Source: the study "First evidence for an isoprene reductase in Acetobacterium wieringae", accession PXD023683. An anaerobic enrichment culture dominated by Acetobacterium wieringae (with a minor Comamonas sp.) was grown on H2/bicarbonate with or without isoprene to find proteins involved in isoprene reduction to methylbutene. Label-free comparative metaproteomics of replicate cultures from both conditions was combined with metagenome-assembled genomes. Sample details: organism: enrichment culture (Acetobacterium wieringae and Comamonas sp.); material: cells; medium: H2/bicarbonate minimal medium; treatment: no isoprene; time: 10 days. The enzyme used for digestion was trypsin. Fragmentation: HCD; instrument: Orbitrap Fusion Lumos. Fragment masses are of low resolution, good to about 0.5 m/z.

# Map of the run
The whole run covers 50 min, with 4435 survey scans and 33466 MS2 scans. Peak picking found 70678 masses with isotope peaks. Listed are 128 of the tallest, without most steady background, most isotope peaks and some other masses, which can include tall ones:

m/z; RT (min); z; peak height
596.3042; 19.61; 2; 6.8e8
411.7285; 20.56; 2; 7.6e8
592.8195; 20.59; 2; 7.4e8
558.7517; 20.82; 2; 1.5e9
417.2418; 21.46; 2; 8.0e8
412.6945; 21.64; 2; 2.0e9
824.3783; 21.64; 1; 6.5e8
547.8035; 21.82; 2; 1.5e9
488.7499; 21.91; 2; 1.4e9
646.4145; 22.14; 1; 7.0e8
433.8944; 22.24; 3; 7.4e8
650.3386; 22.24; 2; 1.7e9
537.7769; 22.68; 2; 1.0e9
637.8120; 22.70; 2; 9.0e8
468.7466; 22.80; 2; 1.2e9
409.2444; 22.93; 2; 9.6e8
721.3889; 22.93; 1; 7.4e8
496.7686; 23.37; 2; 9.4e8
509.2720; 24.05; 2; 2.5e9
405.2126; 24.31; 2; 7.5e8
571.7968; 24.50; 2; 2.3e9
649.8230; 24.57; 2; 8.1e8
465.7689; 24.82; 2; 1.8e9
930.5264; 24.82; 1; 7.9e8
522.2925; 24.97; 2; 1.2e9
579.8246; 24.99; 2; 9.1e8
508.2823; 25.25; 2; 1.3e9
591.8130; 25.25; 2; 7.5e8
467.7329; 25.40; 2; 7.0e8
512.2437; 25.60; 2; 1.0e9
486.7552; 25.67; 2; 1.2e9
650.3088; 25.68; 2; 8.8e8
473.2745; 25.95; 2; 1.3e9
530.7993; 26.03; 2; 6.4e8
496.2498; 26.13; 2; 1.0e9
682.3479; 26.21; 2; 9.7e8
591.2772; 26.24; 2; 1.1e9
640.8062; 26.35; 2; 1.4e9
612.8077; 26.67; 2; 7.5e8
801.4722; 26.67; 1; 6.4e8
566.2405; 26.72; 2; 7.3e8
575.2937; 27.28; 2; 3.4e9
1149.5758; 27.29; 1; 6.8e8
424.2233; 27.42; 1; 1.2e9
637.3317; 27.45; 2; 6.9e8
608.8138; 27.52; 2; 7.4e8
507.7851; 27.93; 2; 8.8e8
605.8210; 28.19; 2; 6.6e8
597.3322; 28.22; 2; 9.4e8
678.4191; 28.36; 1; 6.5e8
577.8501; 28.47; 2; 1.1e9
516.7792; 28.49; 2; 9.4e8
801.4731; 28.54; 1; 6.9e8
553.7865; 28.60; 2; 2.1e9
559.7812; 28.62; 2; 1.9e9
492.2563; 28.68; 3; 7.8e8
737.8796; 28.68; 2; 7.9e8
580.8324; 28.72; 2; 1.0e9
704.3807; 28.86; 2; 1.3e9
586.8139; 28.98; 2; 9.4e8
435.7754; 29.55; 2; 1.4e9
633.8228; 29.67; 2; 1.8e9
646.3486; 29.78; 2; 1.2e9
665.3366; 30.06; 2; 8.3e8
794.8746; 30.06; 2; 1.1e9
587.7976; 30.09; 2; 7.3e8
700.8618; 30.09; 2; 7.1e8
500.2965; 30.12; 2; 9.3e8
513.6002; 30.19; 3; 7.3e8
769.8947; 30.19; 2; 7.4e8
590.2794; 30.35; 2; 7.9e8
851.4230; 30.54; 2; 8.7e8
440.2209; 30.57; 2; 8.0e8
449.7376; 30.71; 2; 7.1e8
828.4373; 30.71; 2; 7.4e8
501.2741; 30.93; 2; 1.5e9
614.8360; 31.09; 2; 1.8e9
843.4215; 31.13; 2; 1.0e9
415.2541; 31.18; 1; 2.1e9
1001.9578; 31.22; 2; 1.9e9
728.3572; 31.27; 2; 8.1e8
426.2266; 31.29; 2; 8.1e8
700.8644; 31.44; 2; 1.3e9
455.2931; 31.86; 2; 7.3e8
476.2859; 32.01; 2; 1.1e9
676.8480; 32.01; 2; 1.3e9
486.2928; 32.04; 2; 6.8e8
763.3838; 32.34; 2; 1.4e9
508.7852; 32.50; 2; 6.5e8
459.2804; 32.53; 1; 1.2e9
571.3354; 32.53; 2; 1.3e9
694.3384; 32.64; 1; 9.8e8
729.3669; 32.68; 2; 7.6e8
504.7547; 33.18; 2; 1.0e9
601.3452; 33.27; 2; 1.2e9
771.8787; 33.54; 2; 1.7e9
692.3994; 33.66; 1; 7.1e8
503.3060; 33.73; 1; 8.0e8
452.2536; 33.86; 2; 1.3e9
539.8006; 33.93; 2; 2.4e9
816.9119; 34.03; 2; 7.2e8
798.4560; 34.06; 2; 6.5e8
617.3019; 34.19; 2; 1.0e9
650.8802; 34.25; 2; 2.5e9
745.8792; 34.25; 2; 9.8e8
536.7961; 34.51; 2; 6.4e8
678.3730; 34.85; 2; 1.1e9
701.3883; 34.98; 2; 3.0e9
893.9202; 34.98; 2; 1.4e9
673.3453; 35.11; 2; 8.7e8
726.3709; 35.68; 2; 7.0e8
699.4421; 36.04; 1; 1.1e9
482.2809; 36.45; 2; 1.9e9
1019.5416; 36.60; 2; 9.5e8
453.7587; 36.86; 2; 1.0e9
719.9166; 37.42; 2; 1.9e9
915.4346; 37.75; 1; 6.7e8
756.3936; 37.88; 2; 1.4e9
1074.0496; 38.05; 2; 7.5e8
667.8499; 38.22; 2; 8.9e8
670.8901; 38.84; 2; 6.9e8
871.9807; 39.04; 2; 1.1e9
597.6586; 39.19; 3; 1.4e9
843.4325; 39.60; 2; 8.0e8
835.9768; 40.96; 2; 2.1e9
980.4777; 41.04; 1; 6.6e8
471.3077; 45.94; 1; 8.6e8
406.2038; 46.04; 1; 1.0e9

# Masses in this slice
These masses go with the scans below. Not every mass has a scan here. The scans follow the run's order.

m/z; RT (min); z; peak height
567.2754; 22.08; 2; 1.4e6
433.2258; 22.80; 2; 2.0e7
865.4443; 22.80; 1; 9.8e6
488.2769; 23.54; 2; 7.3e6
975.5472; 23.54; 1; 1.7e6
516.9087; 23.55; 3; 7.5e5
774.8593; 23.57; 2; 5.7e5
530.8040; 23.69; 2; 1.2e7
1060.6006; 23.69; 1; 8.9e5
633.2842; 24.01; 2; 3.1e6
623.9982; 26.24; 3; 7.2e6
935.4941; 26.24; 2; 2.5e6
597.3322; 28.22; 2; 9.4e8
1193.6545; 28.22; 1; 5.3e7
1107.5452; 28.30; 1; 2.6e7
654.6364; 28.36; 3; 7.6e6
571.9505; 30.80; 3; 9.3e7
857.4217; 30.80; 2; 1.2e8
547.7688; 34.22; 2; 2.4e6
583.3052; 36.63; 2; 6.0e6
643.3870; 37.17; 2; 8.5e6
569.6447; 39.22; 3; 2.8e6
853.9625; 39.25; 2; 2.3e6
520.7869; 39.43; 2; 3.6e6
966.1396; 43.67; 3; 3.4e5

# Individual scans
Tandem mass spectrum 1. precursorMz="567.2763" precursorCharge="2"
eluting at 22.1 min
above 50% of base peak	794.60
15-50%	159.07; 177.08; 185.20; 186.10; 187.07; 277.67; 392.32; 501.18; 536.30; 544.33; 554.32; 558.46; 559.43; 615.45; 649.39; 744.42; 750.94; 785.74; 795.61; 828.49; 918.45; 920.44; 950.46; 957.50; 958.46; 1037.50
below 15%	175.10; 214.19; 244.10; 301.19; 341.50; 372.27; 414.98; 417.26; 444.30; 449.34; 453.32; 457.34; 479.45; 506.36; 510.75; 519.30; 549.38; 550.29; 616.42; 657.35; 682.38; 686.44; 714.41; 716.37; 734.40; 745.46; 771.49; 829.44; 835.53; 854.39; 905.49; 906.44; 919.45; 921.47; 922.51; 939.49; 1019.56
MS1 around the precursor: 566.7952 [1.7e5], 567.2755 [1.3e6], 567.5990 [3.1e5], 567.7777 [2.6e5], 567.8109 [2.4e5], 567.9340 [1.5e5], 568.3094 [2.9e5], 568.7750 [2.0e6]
Candidate sequences:
- NVKN[Deamidated]SIGGGEAS	85%
- N[Deamidated]VKNSIGGGEAS	10%
Fragment annotation under the best match: [(177.08, "y2"), (920.44, "y10"), (1019.56, "y11"), (214.19, "b2"), (457.34, "b4"), (544.33, "b5"), (657.35, "b6"), (714.41, "b7"), (771.49, "b8"), (828.49, "b9"), (957.50, "b10"), (159.07, "y2-H2O"), (939.49, "b10-H2O"), (186.10, "a2"), (558.46, "p-H2O 2+"), (829.44, "b9 isotope"), (921.47, "y10 isotope"), (958.46, "b10 isotope")]

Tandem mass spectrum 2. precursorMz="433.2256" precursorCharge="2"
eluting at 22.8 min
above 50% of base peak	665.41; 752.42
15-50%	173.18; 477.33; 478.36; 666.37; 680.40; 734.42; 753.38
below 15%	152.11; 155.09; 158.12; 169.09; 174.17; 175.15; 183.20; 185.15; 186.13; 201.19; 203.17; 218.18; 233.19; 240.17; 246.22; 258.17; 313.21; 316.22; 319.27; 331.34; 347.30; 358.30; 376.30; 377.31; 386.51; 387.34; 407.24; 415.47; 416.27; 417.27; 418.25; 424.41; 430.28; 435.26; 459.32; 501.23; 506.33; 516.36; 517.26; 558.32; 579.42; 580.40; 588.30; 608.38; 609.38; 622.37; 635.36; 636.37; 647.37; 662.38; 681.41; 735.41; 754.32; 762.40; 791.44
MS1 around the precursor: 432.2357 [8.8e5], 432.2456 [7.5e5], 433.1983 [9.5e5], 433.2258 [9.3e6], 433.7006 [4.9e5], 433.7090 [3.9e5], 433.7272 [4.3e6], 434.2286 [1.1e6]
Candidate sequences:
- LSGMTGTAK	99%
Fragment annotation: [(218.18, "y2"), (319.27, "y3"), (376.30, "y4"), (477.33, "y5"), (608.38, "y6"), (665.41, "y7"), (752.42, "y8"), (201.19, "b2"), (258.17, "b3"), (358.30, "y4-H2O"), (459.32, "y5-H2O"), (647.37, "y7-H2O"), (734.42, "y8-H2O"), (183.20, "b2-H2O"), (240.17, "b3-H2O"), (173.18, "a2"), (609.38, "y6 isotope"), (666.37, "y7 isotope"), (753.38, "y8 isotope")]

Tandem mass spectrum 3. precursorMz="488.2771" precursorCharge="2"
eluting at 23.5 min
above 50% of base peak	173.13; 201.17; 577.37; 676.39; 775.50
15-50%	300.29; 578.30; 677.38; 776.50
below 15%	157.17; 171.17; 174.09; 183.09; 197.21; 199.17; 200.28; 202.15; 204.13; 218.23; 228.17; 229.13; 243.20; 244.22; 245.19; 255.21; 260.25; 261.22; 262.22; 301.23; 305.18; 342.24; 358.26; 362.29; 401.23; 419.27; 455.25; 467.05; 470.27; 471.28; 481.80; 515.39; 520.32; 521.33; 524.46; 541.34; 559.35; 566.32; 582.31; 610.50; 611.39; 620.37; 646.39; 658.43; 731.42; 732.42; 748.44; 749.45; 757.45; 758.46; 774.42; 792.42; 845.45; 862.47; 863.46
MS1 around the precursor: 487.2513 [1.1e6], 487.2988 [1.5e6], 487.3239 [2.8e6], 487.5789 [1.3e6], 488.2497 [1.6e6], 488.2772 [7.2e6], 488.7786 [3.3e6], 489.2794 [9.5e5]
Candidate sequences:
- TVVVGTGGTGK	99%
Fragment annotation: [(204.13, "y2"), (305.18, "y3"), (362.29, "y4"), (419.27, "y5"), (520.32, "y6"), (577.37, "y7"), (676.39, "y8"), (775.50, "y9"), (201.17, "b2"), (300.29, "b3"), (401.23, "y5-H2O"), (559.35, "y7-H2O"), (658.43, "y8-H2O"), (757.45, "y9-H2O"), (183.09, "b2-H2O"), (173.13, "a2"), (521.33, "y6 isotope"), (578.30, "y7 isotope"), (677.38, "y8 isotope"), (776.50, "y9 isotope")]

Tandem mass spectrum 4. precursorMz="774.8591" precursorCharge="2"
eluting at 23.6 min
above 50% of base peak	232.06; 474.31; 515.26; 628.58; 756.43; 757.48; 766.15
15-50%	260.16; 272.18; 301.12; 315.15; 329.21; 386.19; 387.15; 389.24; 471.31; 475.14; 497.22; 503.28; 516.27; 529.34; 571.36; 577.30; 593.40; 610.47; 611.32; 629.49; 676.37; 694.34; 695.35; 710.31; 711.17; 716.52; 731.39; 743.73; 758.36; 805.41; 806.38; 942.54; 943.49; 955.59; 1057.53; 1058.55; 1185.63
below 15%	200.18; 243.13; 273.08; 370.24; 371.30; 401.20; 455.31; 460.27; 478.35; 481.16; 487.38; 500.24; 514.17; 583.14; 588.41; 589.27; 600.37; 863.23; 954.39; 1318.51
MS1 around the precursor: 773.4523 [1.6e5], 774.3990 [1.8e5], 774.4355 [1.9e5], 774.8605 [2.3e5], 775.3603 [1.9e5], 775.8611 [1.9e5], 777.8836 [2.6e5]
Candidate sequences:
- EYAKDHEVVMDGR	99%
Fragment annotation: [(232.06, "y2"), (478.35, "y4"), (577.30, "y5"), (676.37, "y6"), (805.41, "y7"), (942.54, "y8"), (1057.53, "y9"), (529.34, "y9 2+"), (1185.63, "y10"), (710.31, "y12 2+"), (329.21, "y3-H2O"), (460.27, "y4-H2O"), (474.31, "b4-H2O"), (954.39, "b8-H2O"), (766.15, "p-H2O 2+"), (475.14, "b4-H2O isotope"), (806.38, "y7 isotope"), (943.49, "y8 isotope"), (1058.55, "y9 isotope")]

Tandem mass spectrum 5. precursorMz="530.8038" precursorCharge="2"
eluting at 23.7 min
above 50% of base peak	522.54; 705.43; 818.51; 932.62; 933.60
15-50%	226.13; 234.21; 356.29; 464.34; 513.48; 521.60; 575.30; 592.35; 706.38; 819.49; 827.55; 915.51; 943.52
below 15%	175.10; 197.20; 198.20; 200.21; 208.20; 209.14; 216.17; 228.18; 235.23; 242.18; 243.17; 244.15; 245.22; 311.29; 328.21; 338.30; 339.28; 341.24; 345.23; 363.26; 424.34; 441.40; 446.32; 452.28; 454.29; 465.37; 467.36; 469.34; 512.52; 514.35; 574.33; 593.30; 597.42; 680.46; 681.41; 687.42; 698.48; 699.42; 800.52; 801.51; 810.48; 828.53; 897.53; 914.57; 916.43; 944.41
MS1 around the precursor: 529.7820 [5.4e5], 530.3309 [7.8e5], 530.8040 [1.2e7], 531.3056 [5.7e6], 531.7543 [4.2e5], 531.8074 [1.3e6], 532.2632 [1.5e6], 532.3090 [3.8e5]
Candidate sequences:
- KNILQTESK	99%
Fragment annotation: [(234.21, "y2"), (363.26, "y3"), (464.34, "y4"), (592.35, "y5"), (705.43, "y6"), (818.51, "y7"), (932.62, "y8"), (243.17, "b2"), (356.29, "b3"), (469.34, "b4"), (597.42, "b5"), (698.48, "b6"), (827.55, "b7"), (914.57, "b8"), (216.17, "y2-H2O"), (345.23, "y3-H2O"), (446.32, "y4-H2O"), (574.33, "y5-H2O"), (575.30, "y5-NH3"), (687.42, "y6-H2O"), (800.52, "y7-H2O"), (915.51, "y8-NH3"), (226.13, "b2-NH3"), (338.30, "b3-H2O"), (339.28, "b3-NH3"), (452.28, "b4-NH3"), (680.46, "b6-H2O"), (681.41, "b6-NH3"), (810.48, "b7-NH3"), (897.53, "b8-NH3"), (328.21, "a3"), (441.40, "a4"), (465.37, "y4 isotope"), (593.30, "y5 isotope"), (706.38, "y6 isotope"), (819.49, "y7 isotope"), (828.53, "b7 isotope"), (916.43, "y8-NH3 isotope"), (933.60, "y8 isotope")]

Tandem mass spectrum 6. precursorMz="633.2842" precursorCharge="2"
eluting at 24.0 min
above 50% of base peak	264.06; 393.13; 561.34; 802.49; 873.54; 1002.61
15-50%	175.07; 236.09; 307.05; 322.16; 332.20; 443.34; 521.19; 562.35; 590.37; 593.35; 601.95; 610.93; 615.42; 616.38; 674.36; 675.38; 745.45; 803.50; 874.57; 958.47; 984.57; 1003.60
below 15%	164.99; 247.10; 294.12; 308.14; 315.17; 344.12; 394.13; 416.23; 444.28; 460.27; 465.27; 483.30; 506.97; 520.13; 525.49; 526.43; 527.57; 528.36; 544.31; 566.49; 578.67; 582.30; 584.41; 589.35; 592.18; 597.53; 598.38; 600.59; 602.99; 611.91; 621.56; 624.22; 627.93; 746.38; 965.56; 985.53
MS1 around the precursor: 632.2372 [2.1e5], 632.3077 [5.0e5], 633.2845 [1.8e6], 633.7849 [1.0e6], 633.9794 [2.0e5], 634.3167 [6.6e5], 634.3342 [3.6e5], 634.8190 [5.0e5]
Candidate sequences: unknown

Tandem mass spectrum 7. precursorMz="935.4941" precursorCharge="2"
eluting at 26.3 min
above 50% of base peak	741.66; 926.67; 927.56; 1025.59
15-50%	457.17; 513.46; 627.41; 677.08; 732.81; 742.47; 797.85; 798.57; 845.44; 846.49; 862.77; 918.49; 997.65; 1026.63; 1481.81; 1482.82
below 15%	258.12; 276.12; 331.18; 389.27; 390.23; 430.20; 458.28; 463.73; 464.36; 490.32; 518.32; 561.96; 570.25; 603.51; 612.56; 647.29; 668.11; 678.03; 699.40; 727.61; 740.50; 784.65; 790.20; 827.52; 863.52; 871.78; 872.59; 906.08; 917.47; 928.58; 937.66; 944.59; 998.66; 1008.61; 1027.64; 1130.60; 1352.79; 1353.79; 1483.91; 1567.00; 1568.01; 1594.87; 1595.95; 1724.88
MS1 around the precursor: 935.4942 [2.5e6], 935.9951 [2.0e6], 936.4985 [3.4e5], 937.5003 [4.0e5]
Candidate sequences:
- RPVHHLGEVPTEELEK	99%
Fragment annotation: [(276.12, "y2"), (389.27, "y3"), (518.32, "y4"), (647.29, "y5"), (845.44, "y7"), (944.59, "y8"), (1130.60, "y10"), (490.32, "b4"), (627.41, "b5"), (740.50, "b6"), (1025.59, "b9"), (513.46, "b9 2+"), (561.96, "b10 2+"), (612.56, "b11 2+"), (1352.79, "b12"), (677.08, "b12 2+"), (1481.81, "b13"), (741.66, "b13 2+"), (1594.87, "b14"), (862.77, "b15 2+"), (258.12, "y2-H2O"), (827.52, "y7-H2O"), (1008.61, "b9-NH3"), (997.65, "a9"), (463.73, "b8 2+ or y8-H2O 2+"), (926.67, "p-H2O 2+"), (846.49, "y7 isotope"), (1026.63, "b9 isotope"), (1353.79, "b12 isotope"), (1482.82, "b13 isotope"), (1595.95, "b14 isotope")]

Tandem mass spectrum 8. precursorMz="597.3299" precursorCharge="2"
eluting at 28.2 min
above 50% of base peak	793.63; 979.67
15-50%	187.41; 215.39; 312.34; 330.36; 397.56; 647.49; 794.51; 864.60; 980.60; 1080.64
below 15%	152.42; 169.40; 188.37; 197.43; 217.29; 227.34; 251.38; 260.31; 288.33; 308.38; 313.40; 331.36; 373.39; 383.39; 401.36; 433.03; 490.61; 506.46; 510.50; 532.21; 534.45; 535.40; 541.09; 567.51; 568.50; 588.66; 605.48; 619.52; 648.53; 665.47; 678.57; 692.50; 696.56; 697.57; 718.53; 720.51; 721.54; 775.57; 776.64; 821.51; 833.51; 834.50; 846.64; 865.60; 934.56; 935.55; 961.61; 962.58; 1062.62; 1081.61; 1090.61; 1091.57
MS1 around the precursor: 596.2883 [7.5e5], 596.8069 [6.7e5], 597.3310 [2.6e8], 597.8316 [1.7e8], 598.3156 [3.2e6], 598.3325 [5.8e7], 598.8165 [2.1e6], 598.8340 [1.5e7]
Candidate sequences:
- LTDAPEGLHIK	99%
Fragment annotation: [(260.31, "y2"), (510.50, "y4"), (567.51, "y5"), (696.56, "y6"), (793.63, "y7"), (864.60, "y8"), (433.03, "y8 2+"), (979.67, "y9"), (1080.64, "y10"), (541.09, "y10 2+"), (215.39, "b2"), (330.36, "b3"), (401.36, "b4"), (934.56, "b9"), (678.57, "y6-H2O"), (775.57, "y7-H2O"), (846.64, "y8-H2O"), (961.61, "y9-H2O"), (1062.62, "y10-H2O"), (312.34, "b3-H2O"), (383.39, "b4-H2O"), (187.41, "a2"), (373.39, "a4"), (397.56, "y7 2+ or y3"), (568.50, "y5 isotope"), (697.57, "y6 isotope"), (794.51, "y7 isotope"), (865.60, "y8 isotope"), (935.55, "b9 isotope"), (980.60, "y9 isotope"), (1081.61, "y10 isotope")]

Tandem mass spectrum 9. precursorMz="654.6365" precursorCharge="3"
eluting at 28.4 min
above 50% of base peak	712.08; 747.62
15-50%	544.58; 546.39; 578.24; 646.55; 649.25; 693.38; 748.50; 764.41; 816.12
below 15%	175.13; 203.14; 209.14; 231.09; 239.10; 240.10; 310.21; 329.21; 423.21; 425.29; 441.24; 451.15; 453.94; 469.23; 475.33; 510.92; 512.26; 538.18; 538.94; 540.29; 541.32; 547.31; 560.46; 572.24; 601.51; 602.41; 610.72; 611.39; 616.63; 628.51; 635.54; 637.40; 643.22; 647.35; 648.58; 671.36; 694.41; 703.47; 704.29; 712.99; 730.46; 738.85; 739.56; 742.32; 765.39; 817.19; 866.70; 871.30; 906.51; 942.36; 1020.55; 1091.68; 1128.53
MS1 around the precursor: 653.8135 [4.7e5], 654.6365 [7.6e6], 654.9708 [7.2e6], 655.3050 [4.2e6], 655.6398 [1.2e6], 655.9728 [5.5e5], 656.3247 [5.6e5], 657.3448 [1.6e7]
Candidate sequences: not identified

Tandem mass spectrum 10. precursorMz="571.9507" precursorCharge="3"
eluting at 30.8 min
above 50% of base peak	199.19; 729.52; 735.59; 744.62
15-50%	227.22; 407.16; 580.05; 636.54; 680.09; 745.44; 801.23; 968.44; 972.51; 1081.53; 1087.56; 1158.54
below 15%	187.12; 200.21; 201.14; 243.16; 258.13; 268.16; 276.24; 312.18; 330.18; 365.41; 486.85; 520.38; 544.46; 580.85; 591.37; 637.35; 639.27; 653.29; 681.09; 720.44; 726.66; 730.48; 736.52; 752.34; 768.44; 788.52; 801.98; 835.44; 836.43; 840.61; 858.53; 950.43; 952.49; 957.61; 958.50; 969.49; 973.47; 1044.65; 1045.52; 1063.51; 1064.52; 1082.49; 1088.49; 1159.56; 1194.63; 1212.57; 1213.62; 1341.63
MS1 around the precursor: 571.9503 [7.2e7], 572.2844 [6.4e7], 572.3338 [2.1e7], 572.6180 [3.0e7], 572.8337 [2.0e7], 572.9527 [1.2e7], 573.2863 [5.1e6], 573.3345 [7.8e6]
Candidate sequences:
- LIESIADHDEAIMEK	99%
Fragment annotation: [(276.24, "y2"), (407.16, "y3"), (520.38, "y4"), (591.37, "y5"), (720.44, "y6"), (835.44, "y7"), (972.51, "y8"), (486.85, "y8 2+"), (1087.56, "y9"), (544.46, "y9 2+"), (1158.54, "y10"), (580.05, "y10 2+"), (636.54, "y11 2+"), (680.09, "y12 2+"), (744.62, "y13 2+"), (801.23, "y14 2+"), (227.22, "b2"), (1194.63, "b11"), (258.13, "y2-H2O"), (1341.63, "y12-NH3"), (735.59, "y13-H2O 2+"), (199.19, "a2"), (836.43, "y7 isotope"), (973.47, "y8 isotope"), (1088.49, "y9 isotope"), (1159.56, "y10 isotope")]

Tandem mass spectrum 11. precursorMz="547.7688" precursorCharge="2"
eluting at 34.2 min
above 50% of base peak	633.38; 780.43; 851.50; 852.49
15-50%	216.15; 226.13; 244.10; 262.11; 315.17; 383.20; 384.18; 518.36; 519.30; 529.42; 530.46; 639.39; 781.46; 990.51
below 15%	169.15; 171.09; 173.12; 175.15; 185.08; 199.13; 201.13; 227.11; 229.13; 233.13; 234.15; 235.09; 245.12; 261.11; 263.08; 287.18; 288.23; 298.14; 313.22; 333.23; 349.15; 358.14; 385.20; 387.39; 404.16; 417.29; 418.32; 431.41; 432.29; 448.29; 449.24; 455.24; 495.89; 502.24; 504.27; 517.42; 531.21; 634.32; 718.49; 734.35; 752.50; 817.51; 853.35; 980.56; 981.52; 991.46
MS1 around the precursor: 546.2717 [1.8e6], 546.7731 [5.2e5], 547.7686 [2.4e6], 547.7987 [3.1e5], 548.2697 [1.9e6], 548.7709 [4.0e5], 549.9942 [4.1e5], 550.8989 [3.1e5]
Candidate sequences:
- NEAFDMVIR	99%
Fragment annotation: [(175.15, "y1"), (288.23, "y2"), (387.39, "y3"), (518.36, "y4"), (633.38, "y5"), (780.43, "y6"), (851.50, "y7"), (980.56, "y8"), (244.10, "b2"), (315.17, "b3"), (226.13, "b2-H2O"), (298.14, "b3-NH3"), (216.15, "a2"), (287.18, "a3"), (634.32, "y5 isotope"), (781.46, "y6 isotope"), (852.49, "y7 isotope"), (981.52, "y8 isotope")]

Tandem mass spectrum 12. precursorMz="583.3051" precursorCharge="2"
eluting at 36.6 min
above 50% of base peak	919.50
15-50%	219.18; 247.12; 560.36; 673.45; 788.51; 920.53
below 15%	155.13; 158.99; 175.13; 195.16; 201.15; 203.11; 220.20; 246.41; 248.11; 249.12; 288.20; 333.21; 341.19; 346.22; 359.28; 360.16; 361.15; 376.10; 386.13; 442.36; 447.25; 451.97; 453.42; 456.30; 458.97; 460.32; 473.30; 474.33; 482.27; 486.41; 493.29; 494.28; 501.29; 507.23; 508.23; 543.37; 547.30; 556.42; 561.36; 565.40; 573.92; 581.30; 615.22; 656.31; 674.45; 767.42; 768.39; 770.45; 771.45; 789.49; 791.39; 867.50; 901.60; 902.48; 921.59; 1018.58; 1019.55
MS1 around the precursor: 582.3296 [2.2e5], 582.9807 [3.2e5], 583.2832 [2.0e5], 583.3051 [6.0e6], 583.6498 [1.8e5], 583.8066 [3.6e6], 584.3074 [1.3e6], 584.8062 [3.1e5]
Candidate sequences:
- FVMDISNALR	99%
Fragment annotation: [(175.13, "y1"), (288.20, "y2"), (473.30, "y4"), (560.36, "y5"), (673.45, "y6"), (788.51, "y7"), (919.50, "y8"), (460.32, "y8 2+"), (1018.58, "y9"), (247.12, "b2"), (493.29, "b4"), (901.60, "y8-H2O"), (902.48, "y8-NH3"), (360.16, "b3-H2O"), (219.18, "a2"), (474.33, "y4 isotope"), (494.28, "b4 isotope"), (561.36, "y5 isotope"), (674.45, "y6 isotope"), (789.49, "y7 isotope"), (920.53, "y8 isotope"), (1019.55, "y9 isotope")]

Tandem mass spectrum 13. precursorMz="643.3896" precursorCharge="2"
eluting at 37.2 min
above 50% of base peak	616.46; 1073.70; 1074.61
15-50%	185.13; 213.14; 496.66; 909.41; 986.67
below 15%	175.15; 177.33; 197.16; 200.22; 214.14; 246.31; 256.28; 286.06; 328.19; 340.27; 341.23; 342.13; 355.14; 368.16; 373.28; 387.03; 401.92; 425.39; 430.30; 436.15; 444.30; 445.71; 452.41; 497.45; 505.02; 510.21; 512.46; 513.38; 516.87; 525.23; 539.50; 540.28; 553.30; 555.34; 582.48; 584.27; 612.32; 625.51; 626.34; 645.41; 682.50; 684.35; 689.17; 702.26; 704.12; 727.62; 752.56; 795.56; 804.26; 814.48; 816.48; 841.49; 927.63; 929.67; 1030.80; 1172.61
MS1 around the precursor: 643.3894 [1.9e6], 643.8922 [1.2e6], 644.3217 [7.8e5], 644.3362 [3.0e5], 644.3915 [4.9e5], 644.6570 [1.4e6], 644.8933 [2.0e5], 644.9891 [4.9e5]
Candidate sequences:
- LVSGDGITVALLK	99%
Fragment annotation: [(373.28, "y3"), (444.30, "y4"), (814.48, "y8"), (929.67, "y9"), (986.67, "y10"), (1073.70, "y11"), (1172.61, "y12"), (213.14, "b2"), (626.34, "y6-H2O"), (185.13, "a2"), (1074.61, "y11 isotope")]

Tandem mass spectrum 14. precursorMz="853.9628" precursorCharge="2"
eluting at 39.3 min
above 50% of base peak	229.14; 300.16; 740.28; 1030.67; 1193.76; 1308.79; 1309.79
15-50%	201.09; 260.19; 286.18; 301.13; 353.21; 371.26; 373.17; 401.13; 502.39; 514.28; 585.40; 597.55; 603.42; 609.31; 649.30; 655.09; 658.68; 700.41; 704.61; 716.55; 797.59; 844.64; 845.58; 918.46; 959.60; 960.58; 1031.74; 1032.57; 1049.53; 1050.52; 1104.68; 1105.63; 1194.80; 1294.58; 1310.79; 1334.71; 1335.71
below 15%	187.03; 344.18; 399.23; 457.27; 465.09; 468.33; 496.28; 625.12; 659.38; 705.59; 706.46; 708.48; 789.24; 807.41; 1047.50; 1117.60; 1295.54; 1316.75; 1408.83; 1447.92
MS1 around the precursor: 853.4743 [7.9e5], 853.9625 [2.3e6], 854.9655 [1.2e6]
Candidate sequences:
- LDAVDYADKLTEIIK	99%
Fragment annotation: [(260.19, "y2"), (502.39, "y4"), (603.42, "y5"), (716.55, "y6"), (844.64, "y7"), (959.60, "y8"), (1030.67, "y9"), (1193.76, "y10"), (597.55, "y10 2+"), (1308.79, "y11"), (655.09, "y11 2+"), (704.61, "y12 2+"), (740.28, "y13 2+"), (797.59, "y14 2+"), (229.14, "b2"), (300.16, "b3"), (399.23, "b4"), (514.28, "b5"), (1104.68, "b10"), (1334.71, "b12"), (1447.92, "b13"), (585.40, "y5-H2O"), (496.28, "b5-H2O"), (659.38, "b6-H2O"), (1316.75, "b12-H2O"), (201.09, "a2"), (371.26, "a4"), (649.30, "a6"), (845.58, "y7 isotope"), (960.58, "y8 isotope"), (1031.74, "y9 isotope"), (1194.80, "y10 isotope"), (1309.79, "y11 isotope")]

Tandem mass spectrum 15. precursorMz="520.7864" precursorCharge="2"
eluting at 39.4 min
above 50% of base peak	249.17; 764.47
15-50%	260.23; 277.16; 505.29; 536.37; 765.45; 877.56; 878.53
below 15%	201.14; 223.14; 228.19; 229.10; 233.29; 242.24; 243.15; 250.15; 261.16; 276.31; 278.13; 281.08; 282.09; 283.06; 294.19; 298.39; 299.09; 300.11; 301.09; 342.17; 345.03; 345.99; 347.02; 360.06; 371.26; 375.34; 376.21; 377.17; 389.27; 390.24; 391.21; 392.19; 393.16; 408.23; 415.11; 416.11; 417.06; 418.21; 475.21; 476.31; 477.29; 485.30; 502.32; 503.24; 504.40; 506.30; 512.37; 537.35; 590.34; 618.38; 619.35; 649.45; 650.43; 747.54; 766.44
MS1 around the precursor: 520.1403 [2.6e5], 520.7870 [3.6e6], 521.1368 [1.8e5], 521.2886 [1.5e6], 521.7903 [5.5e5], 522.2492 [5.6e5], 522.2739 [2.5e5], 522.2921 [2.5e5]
Candidate sequences:
- YLDIFEIK	99%
Fragment annotation: [(260.23, "y2"), (389.27, "y3"), (536.37, "y4"), (649.45, "y5"), (764.47, "y6"), (877.56, "y7"), (277.16, "b2"), (392.19, "b3"), (505.29, "b4"), (242.24, "y2-H2O"), (371.26, "y3-H2O"), (249.17, "a2"), (477.29, "a4"), (393.16, "b3 isotope"), (506.30, "b4 isotope"), (537.35, "y4 isotope"), (650.43, "y5 isotope"), (765.45, "y6 isotope"), (878.53, "y7 isotope")]

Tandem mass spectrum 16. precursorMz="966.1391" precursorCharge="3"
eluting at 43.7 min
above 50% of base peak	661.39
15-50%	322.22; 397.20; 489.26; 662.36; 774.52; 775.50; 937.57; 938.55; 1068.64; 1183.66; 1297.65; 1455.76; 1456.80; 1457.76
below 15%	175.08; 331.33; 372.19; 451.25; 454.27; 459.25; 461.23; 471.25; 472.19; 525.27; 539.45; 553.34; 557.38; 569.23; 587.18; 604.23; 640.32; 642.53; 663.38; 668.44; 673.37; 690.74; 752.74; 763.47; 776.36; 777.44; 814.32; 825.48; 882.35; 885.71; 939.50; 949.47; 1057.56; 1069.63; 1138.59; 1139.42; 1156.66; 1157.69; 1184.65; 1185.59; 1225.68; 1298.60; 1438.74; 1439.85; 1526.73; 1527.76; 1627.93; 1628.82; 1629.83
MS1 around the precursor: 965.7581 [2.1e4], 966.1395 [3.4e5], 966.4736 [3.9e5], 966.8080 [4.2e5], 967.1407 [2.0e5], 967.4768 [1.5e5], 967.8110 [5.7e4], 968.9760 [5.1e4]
Candidate sequences:
- STSNVDPLADGVLTAGTNDMYLPLEFR	99%
Fragment annotation: [(175.08, "y1"), (322.22, "y2"), (451.25, "y3"), (661.39, "y5"), (331.33, "y5 2+"), (774.52, "y6"), (937.57, "y7"), (1068.64, "y8"), (1183.66, "y9"), (1297.65, "y10"), (1455.76, "y12"), (1526.73, "y13"), (1627.93, "y14"), (489.26, "b5"), (604.23, "b6"), (1057.56, "b11"), (1156.66, "b12"), (1438.74, "y12-NH3"), (372.19, "b4-H2O"), (471.25, "b5-H2O"), (472.19, "b5-NH3"), (587.18, "b6-NH3"), (673.37, "a7"), (662.36, "y5 isotope"), (775.50, "y6 isotope"), (1069.63, "y8 isotope"), (1157.69, "b12 isotope"), (1184.65, "y9 isotope"), (1298.60, "y10 isotope"), (1439.85, "y12-NH3 isotope"), (1527.76, "y13 isotope"), (1628.82, "y14 isotope")]

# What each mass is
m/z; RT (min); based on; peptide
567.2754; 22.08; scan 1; NVKN[Deamidated]SIGGGEAS (site uncertain)
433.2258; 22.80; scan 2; LSGMTGTAK
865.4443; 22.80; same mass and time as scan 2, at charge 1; LSGMTGTAK
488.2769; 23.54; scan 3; TVVVGTGGTGK
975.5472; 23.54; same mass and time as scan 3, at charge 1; TVVVGTGGTGK
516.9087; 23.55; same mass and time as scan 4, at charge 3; EYAKDHEVVMDGR
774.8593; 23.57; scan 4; EYAKDHEVVMDGR
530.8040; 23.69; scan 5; KNILQTESK
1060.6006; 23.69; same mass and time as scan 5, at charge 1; KNILQTESK
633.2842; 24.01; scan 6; unknown
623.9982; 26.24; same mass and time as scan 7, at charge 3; RPVHHLGEVPTEELEK
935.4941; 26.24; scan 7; RPVHHLGEVPTEELEK
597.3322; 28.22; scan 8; LTDAPEGLHIK
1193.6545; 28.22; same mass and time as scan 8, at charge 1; LTDAPEGLHIK
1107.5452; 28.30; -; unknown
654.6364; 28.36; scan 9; unknown
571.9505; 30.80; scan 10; LIESIADHDEAIMEK
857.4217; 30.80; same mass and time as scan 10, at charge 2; LIESIADHDEAIMEK
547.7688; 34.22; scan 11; NEAFDMVIR
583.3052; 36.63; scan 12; FVMDISNALR
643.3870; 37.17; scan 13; LVSGDGITVALLK
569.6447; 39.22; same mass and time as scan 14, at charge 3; LDAVDYADKLTEIIK
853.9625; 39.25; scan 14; LDAVDYADKLTEIIK
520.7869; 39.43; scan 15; YLDIFEIK
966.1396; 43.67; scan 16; STSNVDPLADGVLTAGTNDMYLPLEFR